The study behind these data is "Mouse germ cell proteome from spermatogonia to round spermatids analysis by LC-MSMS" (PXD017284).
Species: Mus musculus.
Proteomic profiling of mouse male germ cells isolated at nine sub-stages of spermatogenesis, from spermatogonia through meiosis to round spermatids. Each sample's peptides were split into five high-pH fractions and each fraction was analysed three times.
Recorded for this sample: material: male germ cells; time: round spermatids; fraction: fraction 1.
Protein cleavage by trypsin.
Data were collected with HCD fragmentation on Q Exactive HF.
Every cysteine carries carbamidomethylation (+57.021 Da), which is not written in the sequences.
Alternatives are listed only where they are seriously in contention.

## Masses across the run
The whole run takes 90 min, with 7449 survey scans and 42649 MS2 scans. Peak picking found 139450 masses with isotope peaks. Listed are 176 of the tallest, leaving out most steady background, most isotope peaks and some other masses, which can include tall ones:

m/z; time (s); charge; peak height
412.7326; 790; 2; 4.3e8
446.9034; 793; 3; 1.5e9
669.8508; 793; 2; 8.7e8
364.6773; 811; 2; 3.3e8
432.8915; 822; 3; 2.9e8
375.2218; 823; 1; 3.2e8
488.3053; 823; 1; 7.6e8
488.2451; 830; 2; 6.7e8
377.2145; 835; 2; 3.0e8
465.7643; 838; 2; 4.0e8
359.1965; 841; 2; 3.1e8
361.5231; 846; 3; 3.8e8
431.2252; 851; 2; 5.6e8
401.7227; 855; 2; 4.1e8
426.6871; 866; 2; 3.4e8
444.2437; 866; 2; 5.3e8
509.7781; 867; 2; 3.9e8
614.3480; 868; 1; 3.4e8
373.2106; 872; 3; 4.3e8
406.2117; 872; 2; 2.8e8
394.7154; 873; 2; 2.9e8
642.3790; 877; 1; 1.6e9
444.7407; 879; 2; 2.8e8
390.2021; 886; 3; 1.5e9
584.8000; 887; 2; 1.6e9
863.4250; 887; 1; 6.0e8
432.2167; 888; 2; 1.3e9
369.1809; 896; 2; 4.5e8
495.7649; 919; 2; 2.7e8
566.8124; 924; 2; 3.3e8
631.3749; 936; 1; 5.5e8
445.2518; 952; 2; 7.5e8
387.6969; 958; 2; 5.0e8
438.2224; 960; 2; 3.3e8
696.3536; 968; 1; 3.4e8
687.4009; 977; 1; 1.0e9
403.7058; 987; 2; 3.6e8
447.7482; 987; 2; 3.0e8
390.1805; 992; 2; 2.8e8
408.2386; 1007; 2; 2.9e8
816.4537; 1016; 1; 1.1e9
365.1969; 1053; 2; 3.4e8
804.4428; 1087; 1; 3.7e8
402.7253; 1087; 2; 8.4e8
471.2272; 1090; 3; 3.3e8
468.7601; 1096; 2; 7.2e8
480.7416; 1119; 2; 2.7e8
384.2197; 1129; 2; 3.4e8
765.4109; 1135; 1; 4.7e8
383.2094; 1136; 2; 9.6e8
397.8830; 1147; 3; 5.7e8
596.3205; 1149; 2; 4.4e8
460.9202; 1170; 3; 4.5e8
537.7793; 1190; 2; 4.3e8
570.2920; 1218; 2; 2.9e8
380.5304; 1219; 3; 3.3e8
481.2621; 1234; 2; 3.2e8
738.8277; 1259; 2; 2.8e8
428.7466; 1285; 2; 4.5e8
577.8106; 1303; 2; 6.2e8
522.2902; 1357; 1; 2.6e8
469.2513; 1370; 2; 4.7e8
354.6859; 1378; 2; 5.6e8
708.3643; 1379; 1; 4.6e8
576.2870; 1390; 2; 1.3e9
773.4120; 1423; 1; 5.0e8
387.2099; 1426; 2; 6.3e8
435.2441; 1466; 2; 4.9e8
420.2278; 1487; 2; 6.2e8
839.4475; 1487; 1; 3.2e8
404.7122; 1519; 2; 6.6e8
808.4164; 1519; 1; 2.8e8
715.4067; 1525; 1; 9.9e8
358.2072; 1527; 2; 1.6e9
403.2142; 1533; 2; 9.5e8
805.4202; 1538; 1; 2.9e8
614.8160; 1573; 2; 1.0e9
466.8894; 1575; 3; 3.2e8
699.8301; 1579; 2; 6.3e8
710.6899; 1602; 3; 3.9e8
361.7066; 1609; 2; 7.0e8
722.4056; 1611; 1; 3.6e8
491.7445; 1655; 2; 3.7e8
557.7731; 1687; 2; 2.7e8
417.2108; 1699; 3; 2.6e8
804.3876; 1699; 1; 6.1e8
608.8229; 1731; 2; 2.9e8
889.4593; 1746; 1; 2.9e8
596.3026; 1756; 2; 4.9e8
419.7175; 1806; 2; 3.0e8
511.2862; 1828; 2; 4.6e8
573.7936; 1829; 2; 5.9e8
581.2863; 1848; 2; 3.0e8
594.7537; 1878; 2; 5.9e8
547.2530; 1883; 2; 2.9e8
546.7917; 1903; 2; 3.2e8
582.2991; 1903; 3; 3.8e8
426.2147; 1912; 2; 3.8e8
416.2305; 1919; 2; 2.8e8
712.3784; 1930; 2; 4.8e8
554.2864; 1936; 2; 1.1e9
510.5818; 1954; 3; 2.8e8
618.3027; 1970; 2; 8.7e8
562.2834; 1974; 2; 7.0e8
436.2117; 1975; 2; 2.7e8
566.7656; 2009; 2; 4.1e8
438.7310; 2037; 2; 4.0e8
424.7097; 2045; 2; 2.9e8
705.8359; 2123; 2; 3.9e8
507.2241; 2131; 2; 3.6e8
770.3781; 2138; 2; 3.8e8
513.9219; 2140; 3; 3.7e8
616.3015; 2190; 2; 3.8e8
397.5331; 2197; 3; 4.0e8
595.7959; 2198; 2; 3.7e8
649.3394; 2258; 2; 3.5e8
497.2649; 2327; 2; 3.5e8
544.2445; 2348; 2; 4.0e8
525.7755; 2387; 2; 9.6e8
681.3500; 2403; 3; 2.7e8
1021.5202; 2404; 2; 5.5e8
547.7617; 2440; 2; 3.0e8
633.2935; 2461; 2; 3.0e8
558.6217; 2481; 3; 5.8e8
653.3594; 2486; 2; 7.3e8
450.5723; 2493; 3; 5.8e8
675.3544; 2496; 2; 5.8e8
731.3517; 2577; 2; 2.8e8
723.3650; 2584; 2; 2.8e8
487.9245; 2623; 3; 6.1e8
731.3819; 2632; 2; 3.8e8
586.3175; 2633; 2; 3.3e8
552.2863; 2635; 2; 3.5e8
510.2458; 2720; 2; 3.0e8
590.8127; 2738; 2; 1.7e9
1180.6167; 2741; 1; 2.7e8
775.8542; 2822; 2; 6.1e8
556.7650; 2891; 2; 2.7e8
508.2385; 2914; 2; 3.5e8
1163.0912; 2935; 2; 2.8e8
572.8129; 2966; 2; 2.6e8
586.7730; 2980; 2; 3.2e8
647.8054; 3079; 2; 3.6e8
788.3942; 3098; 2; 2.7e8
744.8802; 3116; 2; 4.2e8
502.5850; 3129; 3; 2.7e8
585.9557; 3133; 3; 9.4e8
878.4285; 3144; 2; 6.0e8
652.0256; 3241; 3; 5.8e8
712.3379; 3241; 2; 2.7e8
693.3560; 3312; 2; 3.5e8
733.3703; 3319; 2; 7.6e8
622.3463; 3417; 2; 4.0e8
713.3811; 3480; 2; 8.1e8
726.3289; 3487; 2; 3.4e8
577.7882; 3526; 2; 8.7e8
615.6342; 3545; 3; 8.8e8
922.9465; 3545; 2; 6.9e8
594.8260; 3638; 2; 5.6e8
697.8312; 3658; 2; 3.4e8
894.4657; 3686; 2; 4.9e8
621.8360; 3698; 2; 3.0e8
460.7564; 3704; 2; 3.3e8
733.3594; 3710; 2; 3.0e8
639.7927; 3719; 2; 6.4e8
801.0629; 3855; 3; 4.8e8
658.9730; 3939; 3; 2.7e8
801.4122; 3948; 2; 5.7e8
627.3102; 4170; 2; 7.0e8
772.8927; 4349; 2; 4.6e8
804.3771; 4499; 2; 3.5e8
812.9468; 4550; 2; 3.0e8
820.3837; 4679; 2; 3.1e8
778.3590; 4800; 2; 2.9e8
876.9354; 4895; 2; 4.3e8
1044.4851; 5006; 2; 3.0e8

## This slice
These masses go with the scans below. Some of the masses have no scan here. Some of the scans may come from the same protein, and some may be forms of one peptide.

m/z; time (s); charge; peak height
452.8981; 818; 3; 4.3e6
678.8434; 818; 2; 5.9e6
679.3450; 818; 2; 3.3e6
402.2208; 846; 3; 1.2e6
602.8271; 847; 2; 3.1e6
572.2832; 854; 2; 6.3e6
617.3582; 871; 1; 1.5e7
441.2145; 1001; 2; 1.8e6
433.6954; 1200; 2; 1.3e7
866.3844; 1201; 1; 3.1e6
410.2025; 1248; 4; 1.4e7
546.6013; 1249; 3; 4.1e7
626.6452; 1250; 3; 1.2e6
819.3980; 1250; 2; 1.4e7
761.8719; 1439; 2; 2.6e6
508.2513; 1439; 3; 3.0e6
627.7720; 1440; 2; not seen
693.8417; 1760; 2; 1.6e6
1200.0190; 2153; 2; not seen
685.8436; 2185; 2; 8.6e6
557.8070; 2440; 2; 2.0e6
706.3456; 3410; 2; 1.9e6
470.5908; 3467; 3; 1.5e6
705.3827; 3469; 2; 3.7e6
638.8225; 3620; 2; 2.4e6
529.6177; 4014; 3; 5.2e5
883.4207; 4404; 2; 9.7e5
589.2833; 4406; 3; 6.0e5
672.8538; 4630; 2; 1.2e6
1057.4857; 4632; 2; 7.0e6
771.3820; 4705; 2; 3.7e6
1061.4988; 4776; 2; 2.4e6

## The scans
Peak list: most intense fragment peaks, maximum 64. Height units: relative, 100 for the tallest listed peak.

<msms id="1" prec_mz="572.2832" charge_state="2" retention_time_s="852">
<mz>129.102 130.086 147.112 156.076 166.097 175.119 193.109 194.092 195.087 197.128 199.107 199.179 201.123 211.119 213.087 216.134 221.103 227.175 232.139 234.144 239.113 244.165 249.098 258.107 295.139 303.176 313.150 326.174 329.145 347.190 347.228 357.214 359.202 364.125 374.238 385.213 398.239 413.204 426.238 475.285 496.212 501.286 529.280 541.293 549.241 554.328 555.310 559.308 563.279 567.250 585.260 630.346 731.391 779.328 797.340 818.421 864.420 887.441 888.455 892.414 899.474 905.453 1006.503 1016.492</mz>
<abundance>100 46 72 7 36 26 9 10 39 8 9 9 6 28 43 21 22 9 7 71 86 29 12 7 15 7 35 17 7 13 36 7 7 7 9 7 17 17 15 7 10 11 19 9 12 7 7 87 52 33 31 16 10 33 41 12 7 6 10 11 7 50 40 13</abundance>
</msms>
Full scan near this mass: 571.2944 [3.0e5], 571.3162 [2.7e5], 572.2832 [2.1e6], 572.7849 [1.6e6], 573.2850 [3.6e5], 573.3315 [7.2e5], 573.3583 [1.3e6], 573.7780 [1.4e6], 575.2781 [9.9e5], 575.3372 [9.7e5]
Possible peptides:
- HTSSTAPDLSK, secure, 99%
Source protein: Spermatogenesis associated glutamate (E)-rich protein 1D (Speer1d, L7N284)
Matched peaks:
y1	147.11
y2	234.14
y3	347.23
y5	559.31
y6	630.35
y7	731.39
y8	818.42
y9	905.45
y10	1006.50
b2	239.11
b6	585.26
b8	797.34
y1-18	129.10
y1-17	130.09
y2-18	216.13
y5-18	541.29
y9-18	887.44
b2-18	221.10
b5-18	496.21
b6-18	567.25
b8-18	779.33
b9-18	892.41
a2	211.12
precursor-18^2	563.28
internal LS	201.12
internal PD	213.09
internal PDLS	413.20

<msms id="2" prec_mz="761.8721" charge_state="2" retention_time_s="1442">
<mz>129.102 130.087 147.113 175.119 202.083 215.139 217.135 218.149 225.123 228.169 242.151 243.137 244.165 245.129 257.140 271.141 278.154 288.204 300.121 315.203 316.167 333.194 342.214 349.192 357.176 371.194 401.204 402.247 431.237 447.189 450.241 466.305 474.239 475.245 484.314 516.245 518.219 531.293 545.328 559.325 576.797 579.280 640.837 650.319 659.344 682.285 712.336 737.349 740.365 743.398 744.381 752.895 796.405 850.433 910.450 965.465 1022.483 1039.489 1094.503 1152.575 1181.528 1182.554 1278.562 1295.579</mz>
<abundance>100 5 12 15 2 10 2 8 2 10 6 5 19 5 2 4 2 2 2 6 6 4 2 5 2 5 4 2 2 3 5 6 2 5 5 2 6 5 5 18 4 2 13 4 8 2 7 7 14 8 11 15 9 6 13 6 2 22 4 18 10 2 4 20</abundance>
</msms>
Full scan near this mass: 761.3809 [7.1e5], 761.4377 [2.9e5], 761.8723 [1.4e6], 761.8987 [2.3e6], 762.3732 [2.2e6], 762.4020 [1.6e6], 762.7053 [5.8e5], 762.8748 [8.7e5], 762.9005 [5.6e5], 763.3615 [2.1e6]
Possible peptides:
- VKNSEDLSAETMAK, secure, 99%
Source protein: Protein phosphatase methylesterase 1 (Ppme1, Q8BVQ5)
Matched peaks:
y1	147.11
y2	218.15
y3	349.19
y4	450.24
y5	579.28
y6	650.32
y7	737.35
y8	850.43
y9	965.47
y10	1094.50
y11	1181.53
y12	1295.58
y13^2	712.34
b2	228.17
b3	342.21
y1-18	129.10
y1-17	130.09
y12-17	1278.56
internal LSAE	401.20
Likely co-fragmented peptide: ELKLENHQENLR, charge 2, m/z 761.90; its peaks: y1 175.12, y2 288.20, y3 402.25, b4 484.31, y5 659.34, y6 796.41, y7 910.45, y8 1039.49, y9 1152.58

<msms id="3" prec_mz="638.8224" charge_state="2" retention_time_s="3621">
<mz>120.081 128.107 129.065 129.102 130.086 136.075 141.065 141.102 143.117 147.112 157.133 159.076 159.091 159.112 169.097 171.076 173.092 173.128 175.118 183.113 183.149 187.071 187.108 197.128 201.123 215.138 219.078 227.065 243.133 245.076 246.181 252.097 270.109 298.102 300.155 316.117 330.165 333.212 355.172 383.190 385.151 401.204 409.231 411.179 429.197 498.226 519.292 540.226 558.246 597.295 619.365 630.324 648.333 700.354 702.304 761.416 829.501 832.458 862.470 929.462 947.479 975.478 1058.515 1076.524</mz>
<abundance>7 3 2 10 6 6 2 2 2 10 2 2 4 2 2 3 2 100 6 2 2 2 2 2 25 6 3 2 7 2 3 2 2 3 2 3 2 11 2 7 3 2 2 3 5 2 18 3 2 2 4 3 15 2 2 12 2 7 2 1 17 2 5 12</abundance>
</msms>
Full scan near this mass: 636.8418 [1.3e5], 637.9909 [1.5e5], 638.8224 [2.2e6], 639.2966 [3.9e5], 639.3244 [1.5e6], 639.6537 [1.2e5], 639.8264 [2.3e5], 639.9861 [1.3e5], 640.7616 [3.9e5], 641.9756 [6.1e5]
Possible peptides:
- SLEN[Deamidated]AIEWSVK, secure, 99%
Source protein: Protein phosphatase methylesterase 1 (Ppme1, Q8BVQ5)
Matched peaks:
y1	147.11
y2	246.18
y3	333.21
y4	519.29
y5	648.33
y6	761.42
y7	832.46
y8	947.48
y9	1076.52
b2	201.12
b3	330.17
y1-18	129.10
y1-17	130.09
y5-18	630.32
y8-18	929.46
y9-18	1058.52
b2-18	183.11
a2	173.13
internal N[Deamidated]A-28	159.08
internal SV-28	159.11
internal SV-18	169.10
internal N[Deamidated]A	187.07
internal SV	187.11
internal LE-28	215.14
internal EN[Deamidated]-18	227.07
internal LE	243.13
internal EN[Deamidated]	245.08
internal N[Deamidated]AI	300.16
internal LEN[Deamidated]A	429.20
imm. W	159.09

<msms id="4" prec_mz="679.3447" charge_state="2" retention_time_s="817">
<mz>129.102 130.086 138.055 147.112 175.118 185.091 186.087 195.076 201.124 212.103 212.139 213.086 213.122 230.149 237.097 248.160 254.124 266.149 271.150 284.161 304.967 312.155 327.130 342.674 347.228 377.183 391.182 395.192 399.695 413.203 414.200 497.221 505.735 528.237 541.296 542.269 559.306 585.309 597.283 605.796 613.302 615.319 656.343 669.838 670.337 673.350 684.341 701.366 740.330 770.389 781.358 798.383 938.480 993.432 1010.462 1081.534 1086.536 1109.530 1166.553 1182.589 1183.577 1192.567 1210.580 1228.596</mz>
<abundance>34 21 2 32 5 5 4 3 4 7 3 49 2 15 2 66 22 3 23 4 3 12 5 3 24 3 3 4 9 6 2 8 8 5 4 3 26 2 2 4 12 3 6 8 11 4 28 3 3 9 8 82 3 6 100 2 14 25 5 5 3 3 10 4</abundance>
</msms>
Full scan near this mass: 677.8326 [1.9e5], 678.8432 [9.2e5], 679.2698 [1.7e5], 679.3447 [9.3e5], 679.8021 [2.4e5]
Possible peptides:
- NRPSSAANPDVTK selected as M+1, secure, 99%
Source protein: Coiled-coil domain-containing protein 181 (Ccdc181, Q80ZU5)
Matched peaks:
y1	147.11
y2	248.16
y3	347.23
y5	559.31
y6	673.35
y11	1086.54
b2	271.15
b5	542.27
b6	613.30
b7	684.34
b7^2	342.67
b8	798.38
b8^2	399.70
b10	1010.46
b10^2	505.74
b11	1109.53
b12	1210.58
b12^2	605.80
y1-18	129.10
y1-17	130.09
y2-18	230.15
y5-18	541.30
b2-17	254.12
b8-17	781.36
b8-17^2	391.18
b10-17	993.43
b10-17^2	497.22
b12-18	1192.57
b12-17^2	597.28
a6	585.31
a7	656.34
a8	770.39
a11	1081.53
a12	1182.59
precursor-18^2	669.84
precursor-17^2	670.34
internal PS	185.09
internal AN	186.09
internal VT	201.12
internal NP	212.10
internal PD	213.09
internal PDV	312.16
internal NPD	327.13
internal PDVT	413.20
internal PSSAA	414.20
internal PSSAAN	528.24

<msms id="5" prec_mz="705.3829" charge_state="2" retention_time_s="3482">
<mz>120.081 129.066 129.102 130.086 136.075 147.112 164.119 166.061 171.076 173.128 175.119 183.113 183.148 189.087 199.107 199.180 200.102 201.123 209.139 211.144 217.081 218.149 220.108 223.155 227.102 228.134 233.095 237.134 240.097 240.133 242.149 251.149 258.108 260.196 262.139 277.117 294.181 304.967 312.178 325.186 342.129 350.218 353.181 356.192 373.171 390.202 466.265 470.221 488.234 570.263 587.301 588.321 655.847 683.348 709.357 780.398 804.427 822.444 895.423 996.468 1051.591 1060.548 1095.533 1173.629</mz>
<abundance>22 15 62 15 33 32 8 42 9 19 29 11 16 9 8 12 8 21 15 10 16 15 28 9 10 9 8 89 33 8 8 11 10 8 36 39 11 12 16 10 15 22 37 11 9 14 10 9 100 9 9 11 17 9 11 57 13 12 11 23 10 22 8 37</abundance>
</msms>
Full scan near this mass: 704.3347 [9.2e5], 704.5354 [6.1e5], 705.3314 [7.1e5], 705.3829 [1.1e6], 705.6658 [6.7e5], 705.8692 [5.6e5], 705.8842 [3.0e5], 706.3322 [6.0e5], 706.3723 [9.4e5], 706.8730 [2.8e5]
Possible peptides:
- VHLEETIEQLAK, secure, 99%
Source protein: Oxysterol-binding protein 2 (Osbp2, Q5QNQ6)
Matched peaks:
y1	147.11
y2	218.15
y8^2	466.27
y9	1060.55
y10	1173.63
y11^2	655.85
b2	237.13
b3	350.22
b6	709.36
b7	822.44
y1-18	129.10
y1-17	130.09
y2-17	201.12
b7-18	804.43
a2	209.14

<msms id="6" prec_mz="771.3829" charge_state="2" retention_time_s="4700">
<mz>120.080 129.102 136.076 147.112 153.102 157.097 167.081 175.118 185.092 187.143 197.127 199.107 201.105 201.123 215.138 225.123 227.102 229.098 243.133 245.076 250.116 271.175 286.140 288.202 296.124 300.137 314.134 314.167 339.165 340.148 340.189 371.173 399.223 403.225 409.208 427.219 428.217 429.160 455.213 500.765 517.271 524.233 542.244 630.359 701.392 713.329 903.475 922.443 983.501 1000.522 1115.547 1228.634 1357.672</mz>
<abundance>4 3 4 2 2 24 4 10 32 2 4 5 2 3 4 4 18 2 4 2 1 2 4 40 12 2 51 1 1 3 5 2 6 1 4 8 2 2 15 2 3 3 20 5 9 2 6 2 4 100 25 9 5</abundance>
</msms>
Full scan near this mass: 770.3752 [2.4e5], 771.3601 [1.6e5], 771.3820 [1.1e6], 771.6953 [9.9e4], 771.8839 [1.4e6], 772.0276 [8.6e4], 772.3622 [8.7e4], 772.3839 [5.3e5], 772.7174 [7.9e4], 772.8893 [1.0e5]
Possible peptides:
- SPELDPMAALNDIR, secure, 99%
Source protein: N-chimaerin (Chn1, Q91V57)
Matched peaks:
y1	175.12
y2	288.20
y3	403.23
y4	517.27
y5	630.36
y6	701.39
y8	903.48
y9	1000.52
y9^2	500.77
y10	1115.55
y11	1228.63
y12	1357.67
b2	185.09
b3	314.13
b4	427.22
b5	542.24
y2-17	271.18
y9-17	983.50
b2-18	167.08
b3-18	296.12
b4-18	409.21
b5-18	524.23
a2	157.10
a3	286.14
a4	399.22
internal PE-28	199.11
internal PM-28	201.11
internal EL-28	215.14
internal EL-18	225.12
internal PE	227.10
internal PM	229.10
internal EL	243.13
internal PMA	300.14
internal PEL	340.19
internal PMAA	371.17
internal PELD	455.21

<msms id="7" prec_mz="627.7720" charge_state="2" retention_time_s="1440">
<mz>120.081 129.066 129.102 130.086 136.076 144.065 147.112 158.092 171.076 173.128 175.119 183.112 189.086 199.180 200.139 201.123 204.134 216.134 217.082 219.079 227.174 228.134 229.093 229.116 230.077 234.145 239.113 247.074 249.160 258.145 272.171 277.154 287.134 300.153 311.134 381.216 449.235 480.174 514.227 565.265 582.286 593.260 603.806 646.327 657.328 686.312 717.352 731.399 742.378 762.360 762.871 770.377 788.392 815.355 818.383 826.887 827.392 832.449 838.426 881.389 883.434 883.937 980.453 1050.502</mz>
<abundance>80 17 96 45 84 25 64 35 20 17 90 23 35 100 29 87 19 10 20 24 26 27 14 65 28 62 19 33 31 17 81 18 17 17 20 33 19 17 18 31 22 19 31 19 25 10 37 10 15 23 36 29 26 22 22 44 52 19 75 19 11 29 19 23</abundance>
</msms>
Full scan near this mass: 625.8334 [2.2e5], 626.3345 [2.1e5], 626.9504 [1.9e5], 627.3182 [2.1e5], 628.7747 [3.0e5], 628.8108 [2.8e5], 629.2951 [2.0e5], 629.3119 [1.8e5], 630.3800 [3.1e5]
Possible peptides:
- DTNDYFNHTK, uncertain, 55%
Source protein: tRNA (32-2'-O)-methyltransferase regulator THADA (Thada, A8C756), if the peptide is right
Matched peaks:
y1	147.11
y5	646.33
b2	217.08
y1-18	129.10
y1-17	130.09
a2	189.09
imm. F	120.08
imm. Y	136.08

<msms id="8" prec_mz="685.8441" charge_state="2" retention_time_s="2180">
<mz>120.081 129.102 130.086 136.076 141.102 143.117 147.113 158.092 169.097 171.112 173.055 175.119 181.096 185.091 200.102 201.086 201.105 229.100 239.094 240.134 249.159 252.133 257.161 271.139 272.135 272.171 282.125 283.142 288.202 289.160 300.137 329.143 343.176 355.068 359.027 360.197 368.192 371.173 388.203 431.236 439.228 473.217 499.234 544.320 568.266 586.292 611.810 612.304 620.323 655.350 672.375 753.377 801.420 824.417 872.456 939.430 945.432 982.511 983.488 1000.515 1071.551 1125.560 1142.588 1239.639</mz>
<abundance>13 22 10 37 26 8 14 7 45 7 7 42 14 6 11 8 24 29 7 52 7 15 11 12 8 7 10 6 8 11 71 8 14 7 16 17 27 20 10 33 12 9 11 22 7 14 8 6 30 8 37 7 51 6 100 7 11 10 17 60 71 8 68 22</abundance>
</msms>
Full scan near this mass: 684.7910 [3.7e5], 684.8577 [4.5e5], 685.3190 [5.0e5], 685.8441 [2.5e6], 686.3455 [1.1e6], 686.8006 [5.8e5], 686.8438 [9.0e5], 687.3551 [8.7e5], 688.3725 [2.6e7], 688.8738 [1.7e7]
Possible peptides:
- MPAAQAEQLAANR, secure, 99%
Source protein: OTU domain-containing protein 6A (Otud6a, Q6IE21)
Matched peaks:
y1	175.12
y2	289.16
y3	360.20
y4	431.24
y5	544.32
y6	672.38
y7	801.42
y8	872.46
y9	1000.52
y10	1071.55
y11	1142.59
y12	1239.64
y12^2	620.32
b2	229.10
b3	300.14
b4	371.17
b5	499.23
y1-17	158.09
y2-17	272.14
y6-17	655.35
y9-18	982.51
y9-17	983.49
y11-17	1125.56
y12-17^2	611.81
b3-18	282.13
a2	201.11
a4	343.18
internal PA-28	141.10
internal PA	169.10
internal AQ	200.10
internal AE	201.09
internal PAA	240.13
internal AAQ	271.14
internal QAE	329.14
internal PAAQ	368.19
internal PAAQA	439.23

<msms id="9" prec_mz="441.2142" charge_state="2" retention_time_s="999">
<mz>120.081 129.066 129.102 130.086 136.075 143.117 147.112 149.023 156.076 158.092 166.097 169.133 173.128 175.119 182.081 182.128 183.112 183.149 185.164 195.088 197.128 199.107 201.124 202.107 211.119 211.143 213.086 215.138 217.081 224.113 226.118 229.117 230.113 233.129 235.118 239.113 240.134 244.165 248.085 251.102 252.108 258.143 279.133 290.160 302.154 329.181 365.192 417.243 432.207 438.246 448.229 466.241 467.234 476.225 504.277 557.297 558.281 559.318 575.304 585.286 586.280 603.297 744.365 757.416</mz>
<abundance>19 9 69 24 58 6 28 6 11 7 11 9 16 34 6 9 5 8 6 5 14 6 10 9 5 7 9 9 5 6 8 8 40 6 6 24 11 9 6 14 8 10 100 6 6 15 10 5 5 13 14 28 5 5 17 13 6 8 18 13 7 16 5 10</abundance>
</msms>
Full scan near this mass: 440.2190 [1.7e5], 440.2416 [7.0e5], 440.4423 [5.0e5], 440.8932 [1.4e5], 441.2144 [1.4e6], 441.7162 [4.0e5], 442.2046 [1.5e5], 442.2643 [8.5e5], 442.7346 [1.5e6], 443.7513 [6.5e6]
Possible peptides:
- HTLNHPY, secure, 99%
Source protein: Carboxypeptidase A5 (Cpa5, Q8R4H4)
Matched peaks:
y1	182.08
y2	279.13
y6	744.37
b2	239.11
b4	466.24
b5	603.30
b5^2	302.15
b4-18	448.23
b5-18	585.29
a2	211.12
a4	438.25
a5	575.30
precursor-18^2	432.21
internal TLN	329.18
internal LNH	365.19
imm. Y	136.08

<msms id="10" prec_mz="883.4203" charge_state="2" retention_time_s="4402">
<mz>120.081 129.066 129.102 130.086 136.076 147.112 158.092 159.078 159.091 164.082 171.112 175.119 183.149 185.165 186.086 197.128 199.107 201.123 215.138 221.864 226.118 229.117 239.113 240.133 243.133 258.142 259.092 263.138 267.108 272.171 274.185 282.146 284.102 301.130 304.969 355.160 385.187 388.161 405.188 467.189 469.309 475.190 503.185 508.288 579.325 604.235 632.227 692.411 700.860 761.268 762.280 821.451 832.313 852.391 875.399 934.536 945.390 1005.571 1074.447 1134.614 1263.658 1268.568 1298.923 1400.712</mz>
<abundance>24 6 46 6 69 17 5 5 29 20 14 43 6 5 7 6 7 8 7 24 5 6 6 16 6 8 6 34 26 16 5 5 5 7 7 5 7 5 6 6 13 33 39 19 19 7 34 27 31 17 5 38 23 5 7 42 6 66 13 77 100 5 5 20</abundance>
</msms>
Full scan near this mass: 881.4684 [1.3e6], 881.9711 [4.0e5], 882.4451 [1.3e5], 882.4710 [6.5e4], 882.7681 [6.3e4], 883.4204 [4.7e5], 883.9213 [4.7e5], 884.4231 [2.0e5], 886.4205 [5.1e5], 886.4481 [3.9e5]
Possible peptides:
- N[Deamidated]SYHEEALELAAYVR, probable, 95%
Source protein: Conserved oligomeric Golgi complex subunit 8 (Cog8, Q9JJA2)
Matched peaks:
y1	175.12
y2	274.19
y4	508.29
y5	579.33
y6	692.41
y7	821.45
y8	934.54
y9	1005.57
y10	1134.61
y11	1263.66
y12	1400.71
y12^2	700.86
b4	503.19
b5	632.23
b6	761.27
b7	832.31
b8	945.39
b9	1074.45
y1-17	158.09
a4	475.19
a5	604.24
internal LE-28	215.14
internal HE-28	239.11
internal LE	243.13
internal EE	259.09
internal YV	263.14
internal HE	267.11
internal YH	301.13
internal SYH	388.16
internal HEEA	467.19
imm. Y	136.08

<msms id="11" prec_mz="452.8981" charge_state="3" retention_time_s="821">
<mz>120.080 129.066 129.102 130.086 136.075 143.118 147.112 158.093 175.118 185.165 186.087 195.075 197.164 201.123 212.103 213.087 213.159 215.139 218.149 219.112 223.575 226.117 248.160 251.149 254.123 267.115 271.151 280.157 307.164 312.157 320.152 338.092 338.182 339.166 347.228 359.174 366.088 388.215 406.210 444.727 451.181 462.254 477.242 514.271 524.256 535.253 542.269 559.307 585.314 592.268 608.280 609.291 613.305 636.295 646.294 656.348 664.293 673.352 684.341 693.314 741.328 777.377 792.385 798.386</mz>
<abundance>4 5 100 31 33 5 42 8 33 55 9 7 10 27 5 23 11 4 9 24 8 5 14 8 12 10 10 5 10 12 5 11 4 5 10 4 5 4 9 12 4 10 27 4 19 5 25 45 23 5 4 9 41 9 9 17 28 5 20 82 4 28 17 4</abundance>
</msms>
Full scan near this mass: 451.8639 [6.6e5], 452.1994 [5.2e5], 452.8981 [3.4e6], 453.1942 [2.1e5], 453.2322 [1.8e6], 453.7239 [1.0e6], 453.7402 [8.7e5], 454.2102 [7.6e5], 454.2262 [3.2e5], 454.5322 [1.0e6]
Possible peptides:
- NRPSSAANPDVTK, secure, 99%
Source protein: Coiled-coil domain-containing protein 181 (Ccdc181, Q80ZU5)
Matched peaks:
y1	147.11
y2	248.16
y3	347.23
y4	462.25
y5	559.31
y5^2	280.16
y6	673.35
b2	271.15
b5	542.27
b6	613.31
b7	684.34
b8	798.39
y1-18	129.10
y1-17	130.09
b2-17	254.12
b5-18	524.26
a5	514.27
a7	656.35
internal PDV	312.16

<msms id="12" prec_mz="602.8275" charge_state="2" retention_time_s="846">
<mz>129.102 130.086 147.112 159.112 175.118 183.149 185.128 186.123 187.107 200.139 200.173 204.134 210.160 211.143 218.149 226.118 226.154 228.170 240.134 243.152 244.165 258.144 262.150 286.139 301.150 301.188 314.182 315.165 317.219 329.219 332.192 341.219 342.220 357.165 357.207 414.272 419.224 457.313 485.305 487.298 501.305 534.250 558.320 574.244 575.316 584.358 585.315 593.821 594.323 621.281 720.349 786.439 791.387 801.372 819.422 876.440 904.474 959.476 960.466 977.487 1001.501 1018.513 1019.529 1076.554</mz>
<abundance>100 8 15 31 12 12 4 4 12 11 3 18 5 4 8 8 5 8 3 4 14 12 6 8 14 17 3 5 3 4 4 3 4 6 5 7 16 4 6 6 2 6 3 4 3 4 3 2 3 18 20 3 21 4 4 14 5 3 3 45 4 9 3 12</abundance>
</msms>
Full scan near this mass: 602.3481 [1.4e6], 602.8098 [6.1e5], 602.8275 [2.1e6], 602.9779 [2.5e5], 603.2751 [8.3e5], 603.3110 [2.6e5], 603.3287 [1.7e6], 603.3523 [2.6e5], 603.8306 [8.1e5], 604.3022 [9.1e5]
Possible peptides:
- KVTGVVSDSQGK, secure, 99%
Source protein: Oxysterol-binding protein 2 (Osbp2, Q5QNQ6)
Matched peaks:
y1	147.11
y2	204.13
y3	332.19
y4	419.22
y5	534.25
y6	621.28
y7	720.35
y8	819.42
y9	876.44
y10	977.49
y11	1076.55
b2	228.17
b3	329.22
b5	485.31
b8	786.44
y1-18	129.10
y1-17	130.09
y2-18	186.12
y2-17	187.11
y3-18	314.18
y3-17	315.17
y10-18	959.48
y10-17	960.47
b2-18	210.16
b2-17	211.14
a2	200.17
a5	457.31
precursor-18^2	593.82
internal VTG-18	240.13
internal VTG	258.14
precursor-18^2+i	594.32
Likely co-fragmented peptide: SVNISENKDAK, charge 2, m/z 602.81; its peaks: y2 218.15, b3 301.15, y5 575.32, y7 791.39, y8 904.47, y9 1018.51

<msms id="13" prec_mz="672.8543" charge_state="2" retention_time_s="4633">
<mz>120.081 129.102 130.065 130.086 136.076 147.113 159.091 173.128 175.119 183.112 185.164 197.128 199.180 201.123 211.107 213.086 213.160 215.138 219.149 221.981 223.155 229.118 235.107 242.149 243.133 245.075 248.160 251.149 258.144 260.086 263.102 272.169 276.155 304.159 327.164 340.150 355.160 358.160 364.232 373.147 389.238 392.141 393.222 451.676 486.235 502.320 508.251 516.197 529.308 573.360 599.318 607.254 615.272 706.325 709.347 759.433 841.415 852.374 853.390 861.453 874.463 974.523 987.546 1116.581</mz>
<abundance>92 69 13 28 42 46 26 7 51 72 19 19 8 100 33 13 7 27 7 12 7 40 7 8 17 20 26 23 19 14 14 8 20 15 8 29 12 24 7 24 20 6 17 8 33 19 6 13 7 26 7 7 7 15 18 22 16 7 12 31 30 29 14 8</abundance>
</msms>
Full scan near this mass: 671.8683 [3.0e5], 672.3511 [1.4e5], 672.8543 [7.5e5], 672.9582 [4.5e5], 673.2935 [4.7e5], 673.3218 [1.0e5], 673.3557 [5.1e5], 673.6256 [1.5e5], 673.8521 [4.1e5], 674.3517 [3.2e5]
Possible peptides:
- EVEIDWALIEK, secure, 99%
Source protein: Spermatogenesis associated glutamate (E)-rich protein 1D (Speer1d, L7N284)
Matched peaks:
y1	147.11
y2	276.16
y3	389.24
y4	502.32
y5	573.36
y6	759.43
y7	874.46
y8	987.55
y9	1116.58
b2	229.12
b3	358.16
y1-18	129.10
y1-17	130.09
y2-18	258.14
b2-18	211.11
b3-18	340.15
a2	201.12
internal DWA	373.15
internal IDWA	486.24
imm. W	159.09

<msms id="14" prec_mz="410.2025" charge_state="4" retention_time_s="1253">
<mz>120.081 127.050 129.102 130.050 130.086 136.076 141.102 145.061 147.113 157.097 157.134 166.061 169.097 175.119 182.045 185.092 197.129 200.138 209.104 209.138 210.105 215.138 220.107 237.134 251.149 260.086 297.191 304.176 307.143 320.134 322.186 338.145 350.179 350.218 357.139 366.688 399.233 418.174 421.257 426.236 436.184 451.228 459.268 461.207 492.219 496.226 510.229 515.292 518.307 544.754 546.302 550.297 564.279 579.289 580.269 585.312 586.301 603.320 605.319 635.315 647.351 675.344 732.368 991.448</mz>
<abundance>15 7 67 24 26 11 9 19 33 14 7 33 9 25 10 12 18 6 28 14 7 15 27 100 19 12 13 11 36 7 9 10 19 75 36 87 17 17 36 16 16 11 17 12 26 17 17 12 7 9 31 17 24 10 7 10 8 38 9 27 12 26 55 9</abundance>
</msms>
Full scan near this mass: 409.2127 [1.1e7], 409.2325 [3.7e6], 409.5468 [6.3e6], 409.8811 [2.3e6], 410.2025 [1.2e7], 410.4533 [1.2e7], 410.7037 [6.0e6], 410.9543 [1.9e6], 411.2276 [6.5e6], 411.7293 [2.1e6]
Possible peptides:
- VHLAEPSGDPAKECK, secure, 99%
Source protein: 14 kDa phosphohistidine phosphatase (Phpt1, Q9DAK9)
Matched peaks:
y1	147.11
y2	307.14
y3	436.18
y4	564.28
y5	635.32
y6	732.37
y6^2	366.69
y9	991.45
y9^2	496.23
y10^2	544.75
b2	237.13
b3	350.22
b4	421.26
b5	550.30
b6	647.35
y1-18	129.10
y1-17	130.09
y3-18	418.17
a2	209.14
internal SG-18	127.05
internal PA-28	141.10
internal SG	145.06
internal PS-28	157.10
internal PA	169.10
internal PS	185.09
internal AK	200.14
internal HL	251.15
internal SGD	260.09
internal PAK	297.19
internal HLA	322.19
internal PSGD	357.14
internal PAKE	426.24
internal HLAE	451.23

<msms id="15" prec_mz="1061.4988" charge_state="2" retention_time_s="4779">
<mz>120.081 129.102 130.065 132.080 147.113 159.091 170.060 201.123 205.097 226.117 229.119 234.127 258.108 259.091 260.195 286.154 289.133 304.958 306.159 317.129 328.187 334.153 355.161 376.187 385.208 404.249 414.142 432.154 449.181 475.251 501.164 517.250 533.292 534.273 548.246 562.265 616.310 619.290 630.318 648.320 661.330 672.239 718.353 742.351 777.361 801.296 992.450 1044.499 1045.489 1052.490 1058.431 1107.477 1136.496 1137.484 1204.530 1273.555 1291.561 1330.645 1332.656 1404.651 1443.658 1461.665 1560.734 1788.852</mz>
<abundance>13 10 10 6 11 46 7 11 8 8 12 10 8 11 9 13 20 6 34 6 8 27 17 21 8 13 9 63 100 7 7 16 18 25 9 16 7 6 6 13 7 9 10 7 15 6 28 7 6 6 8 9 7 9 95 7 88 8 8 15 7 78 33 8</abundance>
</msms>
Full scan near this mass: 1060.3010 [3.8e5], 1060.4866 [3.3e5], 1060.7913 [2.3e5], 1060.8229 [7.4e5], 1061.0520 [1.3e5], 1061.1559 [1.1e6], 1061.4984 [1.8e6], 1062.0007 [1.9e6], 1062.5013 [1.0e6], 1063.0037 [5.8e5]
Possible peptides:
- WFDIVGLSPDSQEDESGIK, secure, 99%
Source protein: Acyl-protein thioesterase 1 (Lypla1, P97823)
Matched peaks:
y1	147.11
y2	260.20
y4	404.25
y5	533.29
y6	648.32
y7	777.36
y9	992.45
y10	1107.48
y11	1204.53
y12	1291.56
y13	1404.65
y14	1461.67
y15	1560.73
y17	1788.85
b2	334.15
b3	449.18
b4	562.27
b5	661.33
b6	718.35
y1-18	129.10
y12-18	1273.56
y14-18	1443.66
a2	306.16
a4	534.27
precursor-18^2	1052.49
internal LS	201.12
internal DI	229.12
internal QE	258.11
internal DIV	328.19
internal FDI	376.19
internal DIVG	385.21
internal FDIV	475.25
imm. F	120.08
imm. W	159.09

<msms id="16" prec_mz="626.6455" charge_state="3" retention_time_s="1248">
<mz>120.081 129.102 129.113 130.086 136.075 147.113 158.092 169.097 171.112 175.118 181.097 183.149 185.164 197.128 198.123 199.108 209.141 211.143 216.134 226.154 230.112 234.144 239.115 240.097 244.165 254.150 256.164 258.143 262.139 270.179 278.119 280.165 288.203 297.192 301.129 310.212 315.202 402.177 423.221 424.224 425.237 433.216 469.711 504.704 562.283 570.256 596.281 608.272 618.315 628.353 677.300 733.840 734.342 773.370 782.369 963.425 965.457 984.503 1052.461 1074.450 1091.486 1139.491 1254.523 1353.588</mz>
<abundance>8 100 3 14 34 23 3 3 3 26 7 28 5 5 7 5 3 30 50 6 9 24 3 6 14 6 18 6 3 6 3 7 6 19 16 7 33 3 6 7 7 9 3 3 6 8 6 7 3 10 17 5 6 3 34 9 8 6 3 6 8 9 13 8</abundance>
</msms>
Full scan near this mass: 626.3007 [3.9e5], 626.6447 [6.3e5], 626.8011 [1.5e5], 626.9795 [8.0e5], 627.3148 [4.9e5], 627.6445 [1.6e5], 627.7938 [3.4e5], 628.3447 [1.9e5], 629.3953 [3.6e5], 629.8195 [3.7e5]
Possible peptides:
- SKVPLVDSSCKDQAESK, secure, 99%
Source protein: Melanoma-associated antigen B4 (Mageb4, A2A9R3)
Matched peaks:
y1	147.11
y2	234.14
y5	562.28
y6	677.30
y9	1052.46
y10	1139.49
y10^2	570.26
y11	1254.52
y12	1353.59
y13^2	733.84
y14^2	782.37
b2	216.13
b3	315.20
y1-18	129.10
y1-17	130.09
y14-18^2	773.37
b2-18	198.12
b2-17	199.11
b3-18	297.19
internal VPL	310.21
internal PLVD	425.24
y13^2+i	734.34

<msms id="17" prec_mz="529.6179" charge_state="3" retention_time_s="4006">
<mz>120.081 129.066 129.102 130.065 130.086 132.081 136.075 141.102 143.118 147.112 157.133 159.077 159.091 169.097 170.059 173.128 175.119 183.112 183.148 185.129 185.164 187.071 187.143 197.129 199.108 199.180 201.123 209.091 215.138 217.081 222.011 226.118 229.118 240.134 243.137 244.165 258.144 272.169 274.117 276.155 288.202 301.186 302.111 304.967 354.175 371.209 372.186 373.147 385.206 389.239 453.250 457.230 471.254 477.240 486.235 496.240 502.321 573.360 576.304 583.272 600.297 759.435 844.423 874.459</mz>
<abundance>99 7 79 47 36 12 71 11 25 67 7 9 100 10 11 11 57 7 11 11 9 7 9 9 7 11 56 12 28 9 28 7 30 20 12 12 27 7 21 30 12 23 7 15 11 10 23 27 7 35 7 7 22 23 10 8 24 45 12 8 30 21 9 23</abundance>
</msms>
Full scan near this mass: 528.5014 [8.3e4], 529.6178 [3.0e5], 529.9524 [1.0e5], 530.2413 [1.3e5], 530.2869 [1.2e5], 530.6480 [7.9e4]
Relative to scan 13, this peptide measures about 242.14 Da heavier. Shared peaks include scan 13's y1, y2, y3, y4, y5, y6 and y7. Moved by the same mass: that scan's b2 to 471.25 (b4 here), b3 to 600.30 (b5 here).
Possible peptides:
- NKEVEIDWALIEK, secure, 99%
Source protein: Spermatogenesis associated glutamate (E)-rich protein 1D (Speer1d, L7N284)
Matched peaks:
y1	147.11
y2	276.16
y3	389.24
y4	502.32
y5	573.36
y6	759.44
y7	874.46
b3	372.19
b4	471.25
b5	600.30
y1-18	129.10
y1-17	130.09
y2-18	258.14
b2-17	226.12
b3-18	354.18
b5-17	583.27
internal WAL	371.21
internal DWA	373.15
internal VEID	457.23
internal IDWA	486.24
imm. W	159.09

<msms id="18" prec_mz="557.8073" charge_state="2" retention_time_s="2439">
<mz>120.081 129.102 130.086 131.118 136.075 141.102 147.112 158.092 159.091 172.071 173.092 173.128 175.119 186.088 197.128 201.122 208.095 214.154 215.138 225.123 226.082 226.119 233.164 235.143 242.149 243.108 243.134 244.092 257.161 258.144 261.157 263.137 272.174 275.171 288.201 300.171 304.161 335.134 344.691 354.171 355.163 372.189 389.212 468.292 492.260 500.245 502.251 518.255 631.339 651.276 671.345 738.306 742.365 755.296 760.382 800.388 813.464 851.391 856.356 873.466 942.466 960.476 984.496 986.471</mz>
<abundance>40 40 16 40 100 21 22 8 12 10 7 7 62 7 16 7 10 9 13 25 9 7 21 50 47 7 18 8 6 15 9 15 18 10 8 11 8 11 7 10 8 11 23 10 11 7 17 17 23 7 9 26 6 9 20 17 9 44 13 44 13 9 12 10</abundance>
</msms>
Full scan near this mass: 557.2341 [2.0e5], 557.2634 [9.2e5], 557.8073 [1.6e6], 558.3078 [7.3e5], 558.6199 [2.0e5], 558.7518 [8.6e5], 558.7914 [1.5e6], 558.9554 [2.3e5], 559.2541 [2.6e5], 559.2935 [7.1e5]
Possible peptides:
- IQLELENQK, secure, 99%
Source protein: Zinc finger, B-box domain containing (Zbbx, D3Z5Y6)
Matched peaks:
y1	147.11
y2	275.17
y3	389.21
y4	518.26
y5	631.34
y6	760.38
y7	873.47
b2	242.15
y1-18	129.10
y1-17	130.09
y2-18	257.16
y2-17	258.14
y3-17	372.19
y4-18	500.25
y6-18	742.37
y8-17	984.50
y8-18^2	492.26
b2-17	225.12
a2	214.15

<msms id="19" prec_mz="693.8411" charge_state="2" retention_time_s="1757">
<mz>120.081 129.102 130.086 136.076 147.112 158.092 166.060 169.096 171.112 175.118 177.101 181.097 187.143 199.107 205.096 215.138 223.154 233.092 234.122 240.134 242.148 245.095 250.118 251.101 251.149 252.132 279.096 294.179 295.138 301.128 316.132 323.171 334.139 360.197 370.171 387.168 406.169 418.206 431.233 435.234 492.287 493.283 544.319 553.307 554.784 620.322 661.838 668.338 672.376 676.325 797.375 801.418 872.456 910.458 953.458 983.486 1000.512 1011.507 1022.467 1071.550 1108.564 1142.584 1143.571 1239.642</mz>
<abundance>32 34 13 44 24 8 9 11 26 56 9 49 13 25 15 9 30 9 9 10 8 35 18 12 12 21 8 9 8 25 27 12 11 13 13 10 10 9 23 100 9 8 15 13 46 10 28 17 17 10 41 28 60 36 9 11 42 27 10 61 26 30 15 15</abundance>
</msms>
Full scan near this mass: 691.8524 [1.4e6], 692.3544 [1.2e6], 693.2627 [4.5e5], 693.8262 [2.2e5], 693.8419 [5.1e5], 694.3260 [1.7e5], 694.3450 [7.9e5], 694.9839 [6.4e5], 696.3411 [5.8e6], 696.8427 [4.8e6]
Against scan 8, the neutral mass is about 15.99 Da heavier. Recurring here: that scan's y6, y7, y8, y9, y10, y11, y12 and y12^2. Moved by the same mass: that scan's b2 to 245.10, b3 to 316.13, b4 to 387.17.
Possible peptides:
- M[Oxidation]PAAQAEQLAANR, secure, 99%
Source protein: OTU domain-containing protein 6A (Otud6a, Q6IE21)
Matched peaks:
y1	175.12
y3	360.20
y4	431.23
y5	544.32
y6	672.38
y7	801.42
y8	872.46
y9	1000.51
y10	1071.55
y11	1142.58
y12	1239.64
y12^2	620.32
b2	245.10
b3	316.13
b4	387.17
y1-17	158.09
y9-17	983.49
b2-64	181.10
b3-64	252.13
b4-64	323.17
precursor-64^2	661.84
internal PAA	240.13

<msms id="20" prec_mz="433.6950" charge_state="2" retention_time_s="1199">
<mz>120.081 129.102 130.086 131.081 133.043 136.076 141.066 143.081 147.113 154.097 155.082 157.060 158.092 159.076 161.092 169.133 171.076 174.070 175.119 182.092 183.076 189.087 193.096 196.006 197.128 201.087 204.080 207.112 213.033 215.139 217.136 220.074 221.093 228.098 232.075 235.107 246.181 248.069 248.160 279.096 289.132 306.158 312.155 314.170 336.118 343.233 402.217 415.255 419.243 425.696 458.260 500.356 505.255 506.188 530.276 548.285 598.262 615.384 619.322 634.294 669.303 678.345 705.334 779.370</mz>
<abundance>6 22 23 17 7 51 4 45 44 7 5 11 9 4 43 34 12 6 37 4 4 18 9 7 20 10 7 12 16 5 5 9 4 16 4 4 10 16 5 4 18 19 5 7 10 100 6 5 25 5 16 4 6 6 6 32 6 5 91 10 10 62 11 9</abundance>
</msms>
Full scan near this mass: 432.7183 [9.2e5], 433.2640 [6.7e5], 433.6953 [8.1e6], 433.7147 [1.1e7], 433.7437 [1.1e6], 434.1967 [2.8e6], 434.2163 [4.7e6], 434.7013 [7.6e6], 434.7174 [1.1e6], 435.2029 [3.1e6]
Possible peptides:
- SCAEIMR, secure, 99%
Source protein: Cysteine-rich perinuclear theca 12 (Cypt12, Q9DAR6)
Matched peaks:
y1	175.12
y2	306.16
y3	419.24
y4	548.29
y5	619.32
b2	248.07
y1-17	158.09
y2-17	289.13
y3-17	402.22
y4-18	530.28
a2	220.07
internal AEI	314.17
imm. C(cam)	133.04

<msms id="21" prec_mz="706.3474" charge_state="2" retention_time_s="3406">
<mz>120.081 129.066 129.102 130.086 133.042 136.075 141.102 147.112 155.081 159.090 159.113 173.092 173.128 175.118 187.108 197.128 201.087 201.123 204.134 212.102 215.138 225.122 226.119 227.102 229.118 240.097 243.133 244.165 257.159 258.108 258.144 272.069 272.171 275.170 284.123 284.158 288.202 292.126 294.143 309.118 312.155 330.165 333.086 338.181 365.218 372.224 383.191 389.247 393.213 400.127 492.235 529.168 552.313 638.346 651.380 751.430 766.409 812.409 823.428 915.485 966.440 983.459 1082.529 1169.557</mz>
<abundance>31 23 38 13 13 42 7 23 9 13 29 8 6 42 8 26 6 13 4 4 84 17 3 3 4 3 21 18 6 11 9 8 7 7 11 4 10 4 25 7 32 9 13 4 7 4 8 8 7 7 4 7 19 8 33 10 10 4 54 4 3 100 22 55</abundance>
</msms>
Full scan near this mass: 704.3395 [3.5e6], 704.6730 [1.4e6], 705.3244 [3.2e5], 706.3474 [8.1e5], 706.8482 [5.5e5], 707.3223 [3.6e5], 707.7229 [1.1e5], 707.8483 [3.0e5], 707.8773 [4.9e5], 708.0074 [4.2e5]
Possible peptides:
- EISVCGDVYTLR, secure, 99%
Source protein: E3 ubiquitin-protein ligase pellino homolog 2 (Peli2, Q8BST6)
Matched peaks:
y1	175.12
y2	288.20
y3	389.25
y4	552.31
y5	651.38
y6	766.41
y7	823.43
y8	983.46
y8^2	492.24
y9	1082.53
y10	1169.56
b2	243.13
b3	330.17
y3-17	372.22
y8-17	966.44
b2-18	225.12
b3-18	312.16
a2	215.14
internal SV-28	159.11
internal IS-28	173.13
internal SV	187.11
internal IS	201.12
internal CGD	333.09
imm. C(cam)	133.04
imm. Y	136.08

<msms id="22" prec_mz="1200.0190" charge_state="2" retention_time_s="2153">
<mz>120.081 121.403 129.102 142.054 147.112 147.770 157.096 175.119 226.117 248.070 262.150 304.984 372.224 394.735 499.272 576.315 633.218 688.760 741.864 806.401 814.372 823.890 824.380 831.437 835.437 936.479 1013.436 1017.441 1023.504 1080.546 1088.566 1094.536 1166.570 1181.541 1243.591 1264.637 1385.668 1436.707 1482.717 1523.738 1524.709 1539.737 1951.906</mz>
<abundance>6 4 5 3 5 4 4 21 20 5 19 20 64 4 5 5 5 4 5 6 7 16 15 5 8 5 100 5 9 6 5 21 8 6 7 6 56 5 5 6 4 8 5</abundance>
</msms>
Possible peptides:
- SPSCSNQDSGDAVASTSTAGFPQK, probable, 90%
Source protein: Melanoma-associated antigen B4 (Mageb4, A2A9R3)
Matched peaks:
y1	147.11
y3	372.22
y5	576.32
y8	835.44
y9	936.48
y10	1023.50
y11	1094.54
y13	1264.64
y15	1436.71
y16	1523.74
b6	633.22
y1-18	129.10
a2	157.10
imm. F	120.08

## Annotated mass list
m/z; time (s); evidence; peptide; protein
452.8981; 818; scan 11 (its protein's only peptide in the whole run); NRPSSAANPDVTK; Ccdc181 (rests on one peptide)
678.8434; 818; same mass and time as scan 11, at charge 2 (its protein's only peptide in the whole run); NRPSSAANPDVTK; Ccdc181 (rests on one peptide)
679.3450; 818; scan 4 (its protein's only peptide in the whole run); NRPSSAANPDVTK selected as M+1; Ccdc181 (rests on one peptide)
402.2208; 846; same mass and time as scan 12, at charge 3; KVTGVVSDSQGK; Osbp2
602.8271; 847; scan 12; KVTGVVSDSQGK; Osbp2
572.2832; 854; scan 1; HTSSTAPDLSK; Speer1d
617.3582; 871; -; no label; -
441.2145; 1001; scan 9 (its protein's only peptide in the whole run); HTLNHPY; Cpa5 (rests on one peptide)
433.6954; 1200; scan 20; SCAEIMR; Cypt12
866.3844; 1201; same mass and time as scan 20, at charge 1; SCAEIMR; Cypt12
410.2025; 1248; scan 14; VHLAEPSGDPAKECK; Phpt1
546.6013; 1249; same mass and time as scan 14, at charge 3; VHLAEPSGDPAKECK; Phpt1
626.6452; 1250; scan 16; SKVPLVDSSCKDQAESK; Mageb4
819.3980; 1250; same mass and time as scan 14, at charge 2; VHLAEPSGDPAKECK; Phpt1
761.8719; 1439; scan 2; VKNSEDLSAETMAK; Ppme1
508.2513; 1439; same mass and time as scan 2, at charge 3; VKNSEDLSAETMAK; Ppme1
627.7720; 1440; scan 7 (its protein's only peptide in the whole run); DTNDYFNHTK (uncertain); Thada, if the peptide is right (rests on one peptide)
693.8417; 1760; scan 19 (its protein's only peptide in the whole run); M[Oxidation]PAAQAEQLAANR; Otud6a (rests on one peptide)
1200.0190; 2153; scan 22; SPSCSNQDSGDAVASTSTAGFPQK; Mageb4
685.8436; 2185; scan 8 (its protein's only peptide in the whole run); MPAAQAEQLAANR; Otud6a (rests on one peptide)
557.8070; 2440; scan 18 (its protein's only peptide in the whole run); IQLELENQK; Zbbx (rests on one peptide)
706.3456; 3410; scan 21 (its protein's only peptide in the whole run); EISVCGDVYTLR; Peli2 (rests on one peptide)
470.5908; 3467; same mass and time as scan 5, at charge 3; VHLEETIEQLAK; Osbp2
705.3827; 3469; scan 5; VHLEETIEQLAK; Osbp2
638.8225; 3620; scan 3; SLEN[Deamidated]AIEWSVK; Ppme1
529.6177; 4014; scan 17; NKEVEIDWALIEK; Speer1d
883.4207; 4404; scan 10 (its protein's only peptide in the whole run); N[Deamidated]SYHEEALELAAYVR; Cog8 (rests on one peptide)
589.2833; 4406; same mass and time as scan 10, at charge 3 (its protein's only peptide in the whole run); N[Deamidated]SYHEEALELAAYVR; Cog8 (rests on one peptide)
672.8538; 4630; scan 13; EVEIDWALIEK; Speer1d
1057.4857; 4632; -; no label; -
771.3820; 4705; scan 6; SPELDPMAALNDIR; Chn1
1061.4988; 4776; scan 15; WFDIVGLSPDSQEDESGIK; Lypla1

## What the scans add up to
- Scans 1, 13 and 17: 3 peptides of Spermatogenesis associated glutamate (E)-rich protein 1D (Speer1d, L7N284). These scans cover residues 49-59 and 170-182 of its 199 residues.
- Scans 2 and 3: 2 peptides of Protein phosphatase methylesterase 1 (Ppme1, Q8BVQ5). These scans cover residues 120-133 and 207-217 of its 386 residues.
- Scans 5 and 12: 2 peptides of Oxysterol-binding protein 2 (Osbp2, Q5QNQ6). These scans cover residues 395-406 and 727-738 of its 908 residues.
- Scans 16 and 22: 2 peptides of Melanoma-associated antigen B4 (Mageb4, A2A9R3). These scans cover residues 38-61 and 395-411 of its 556 residues.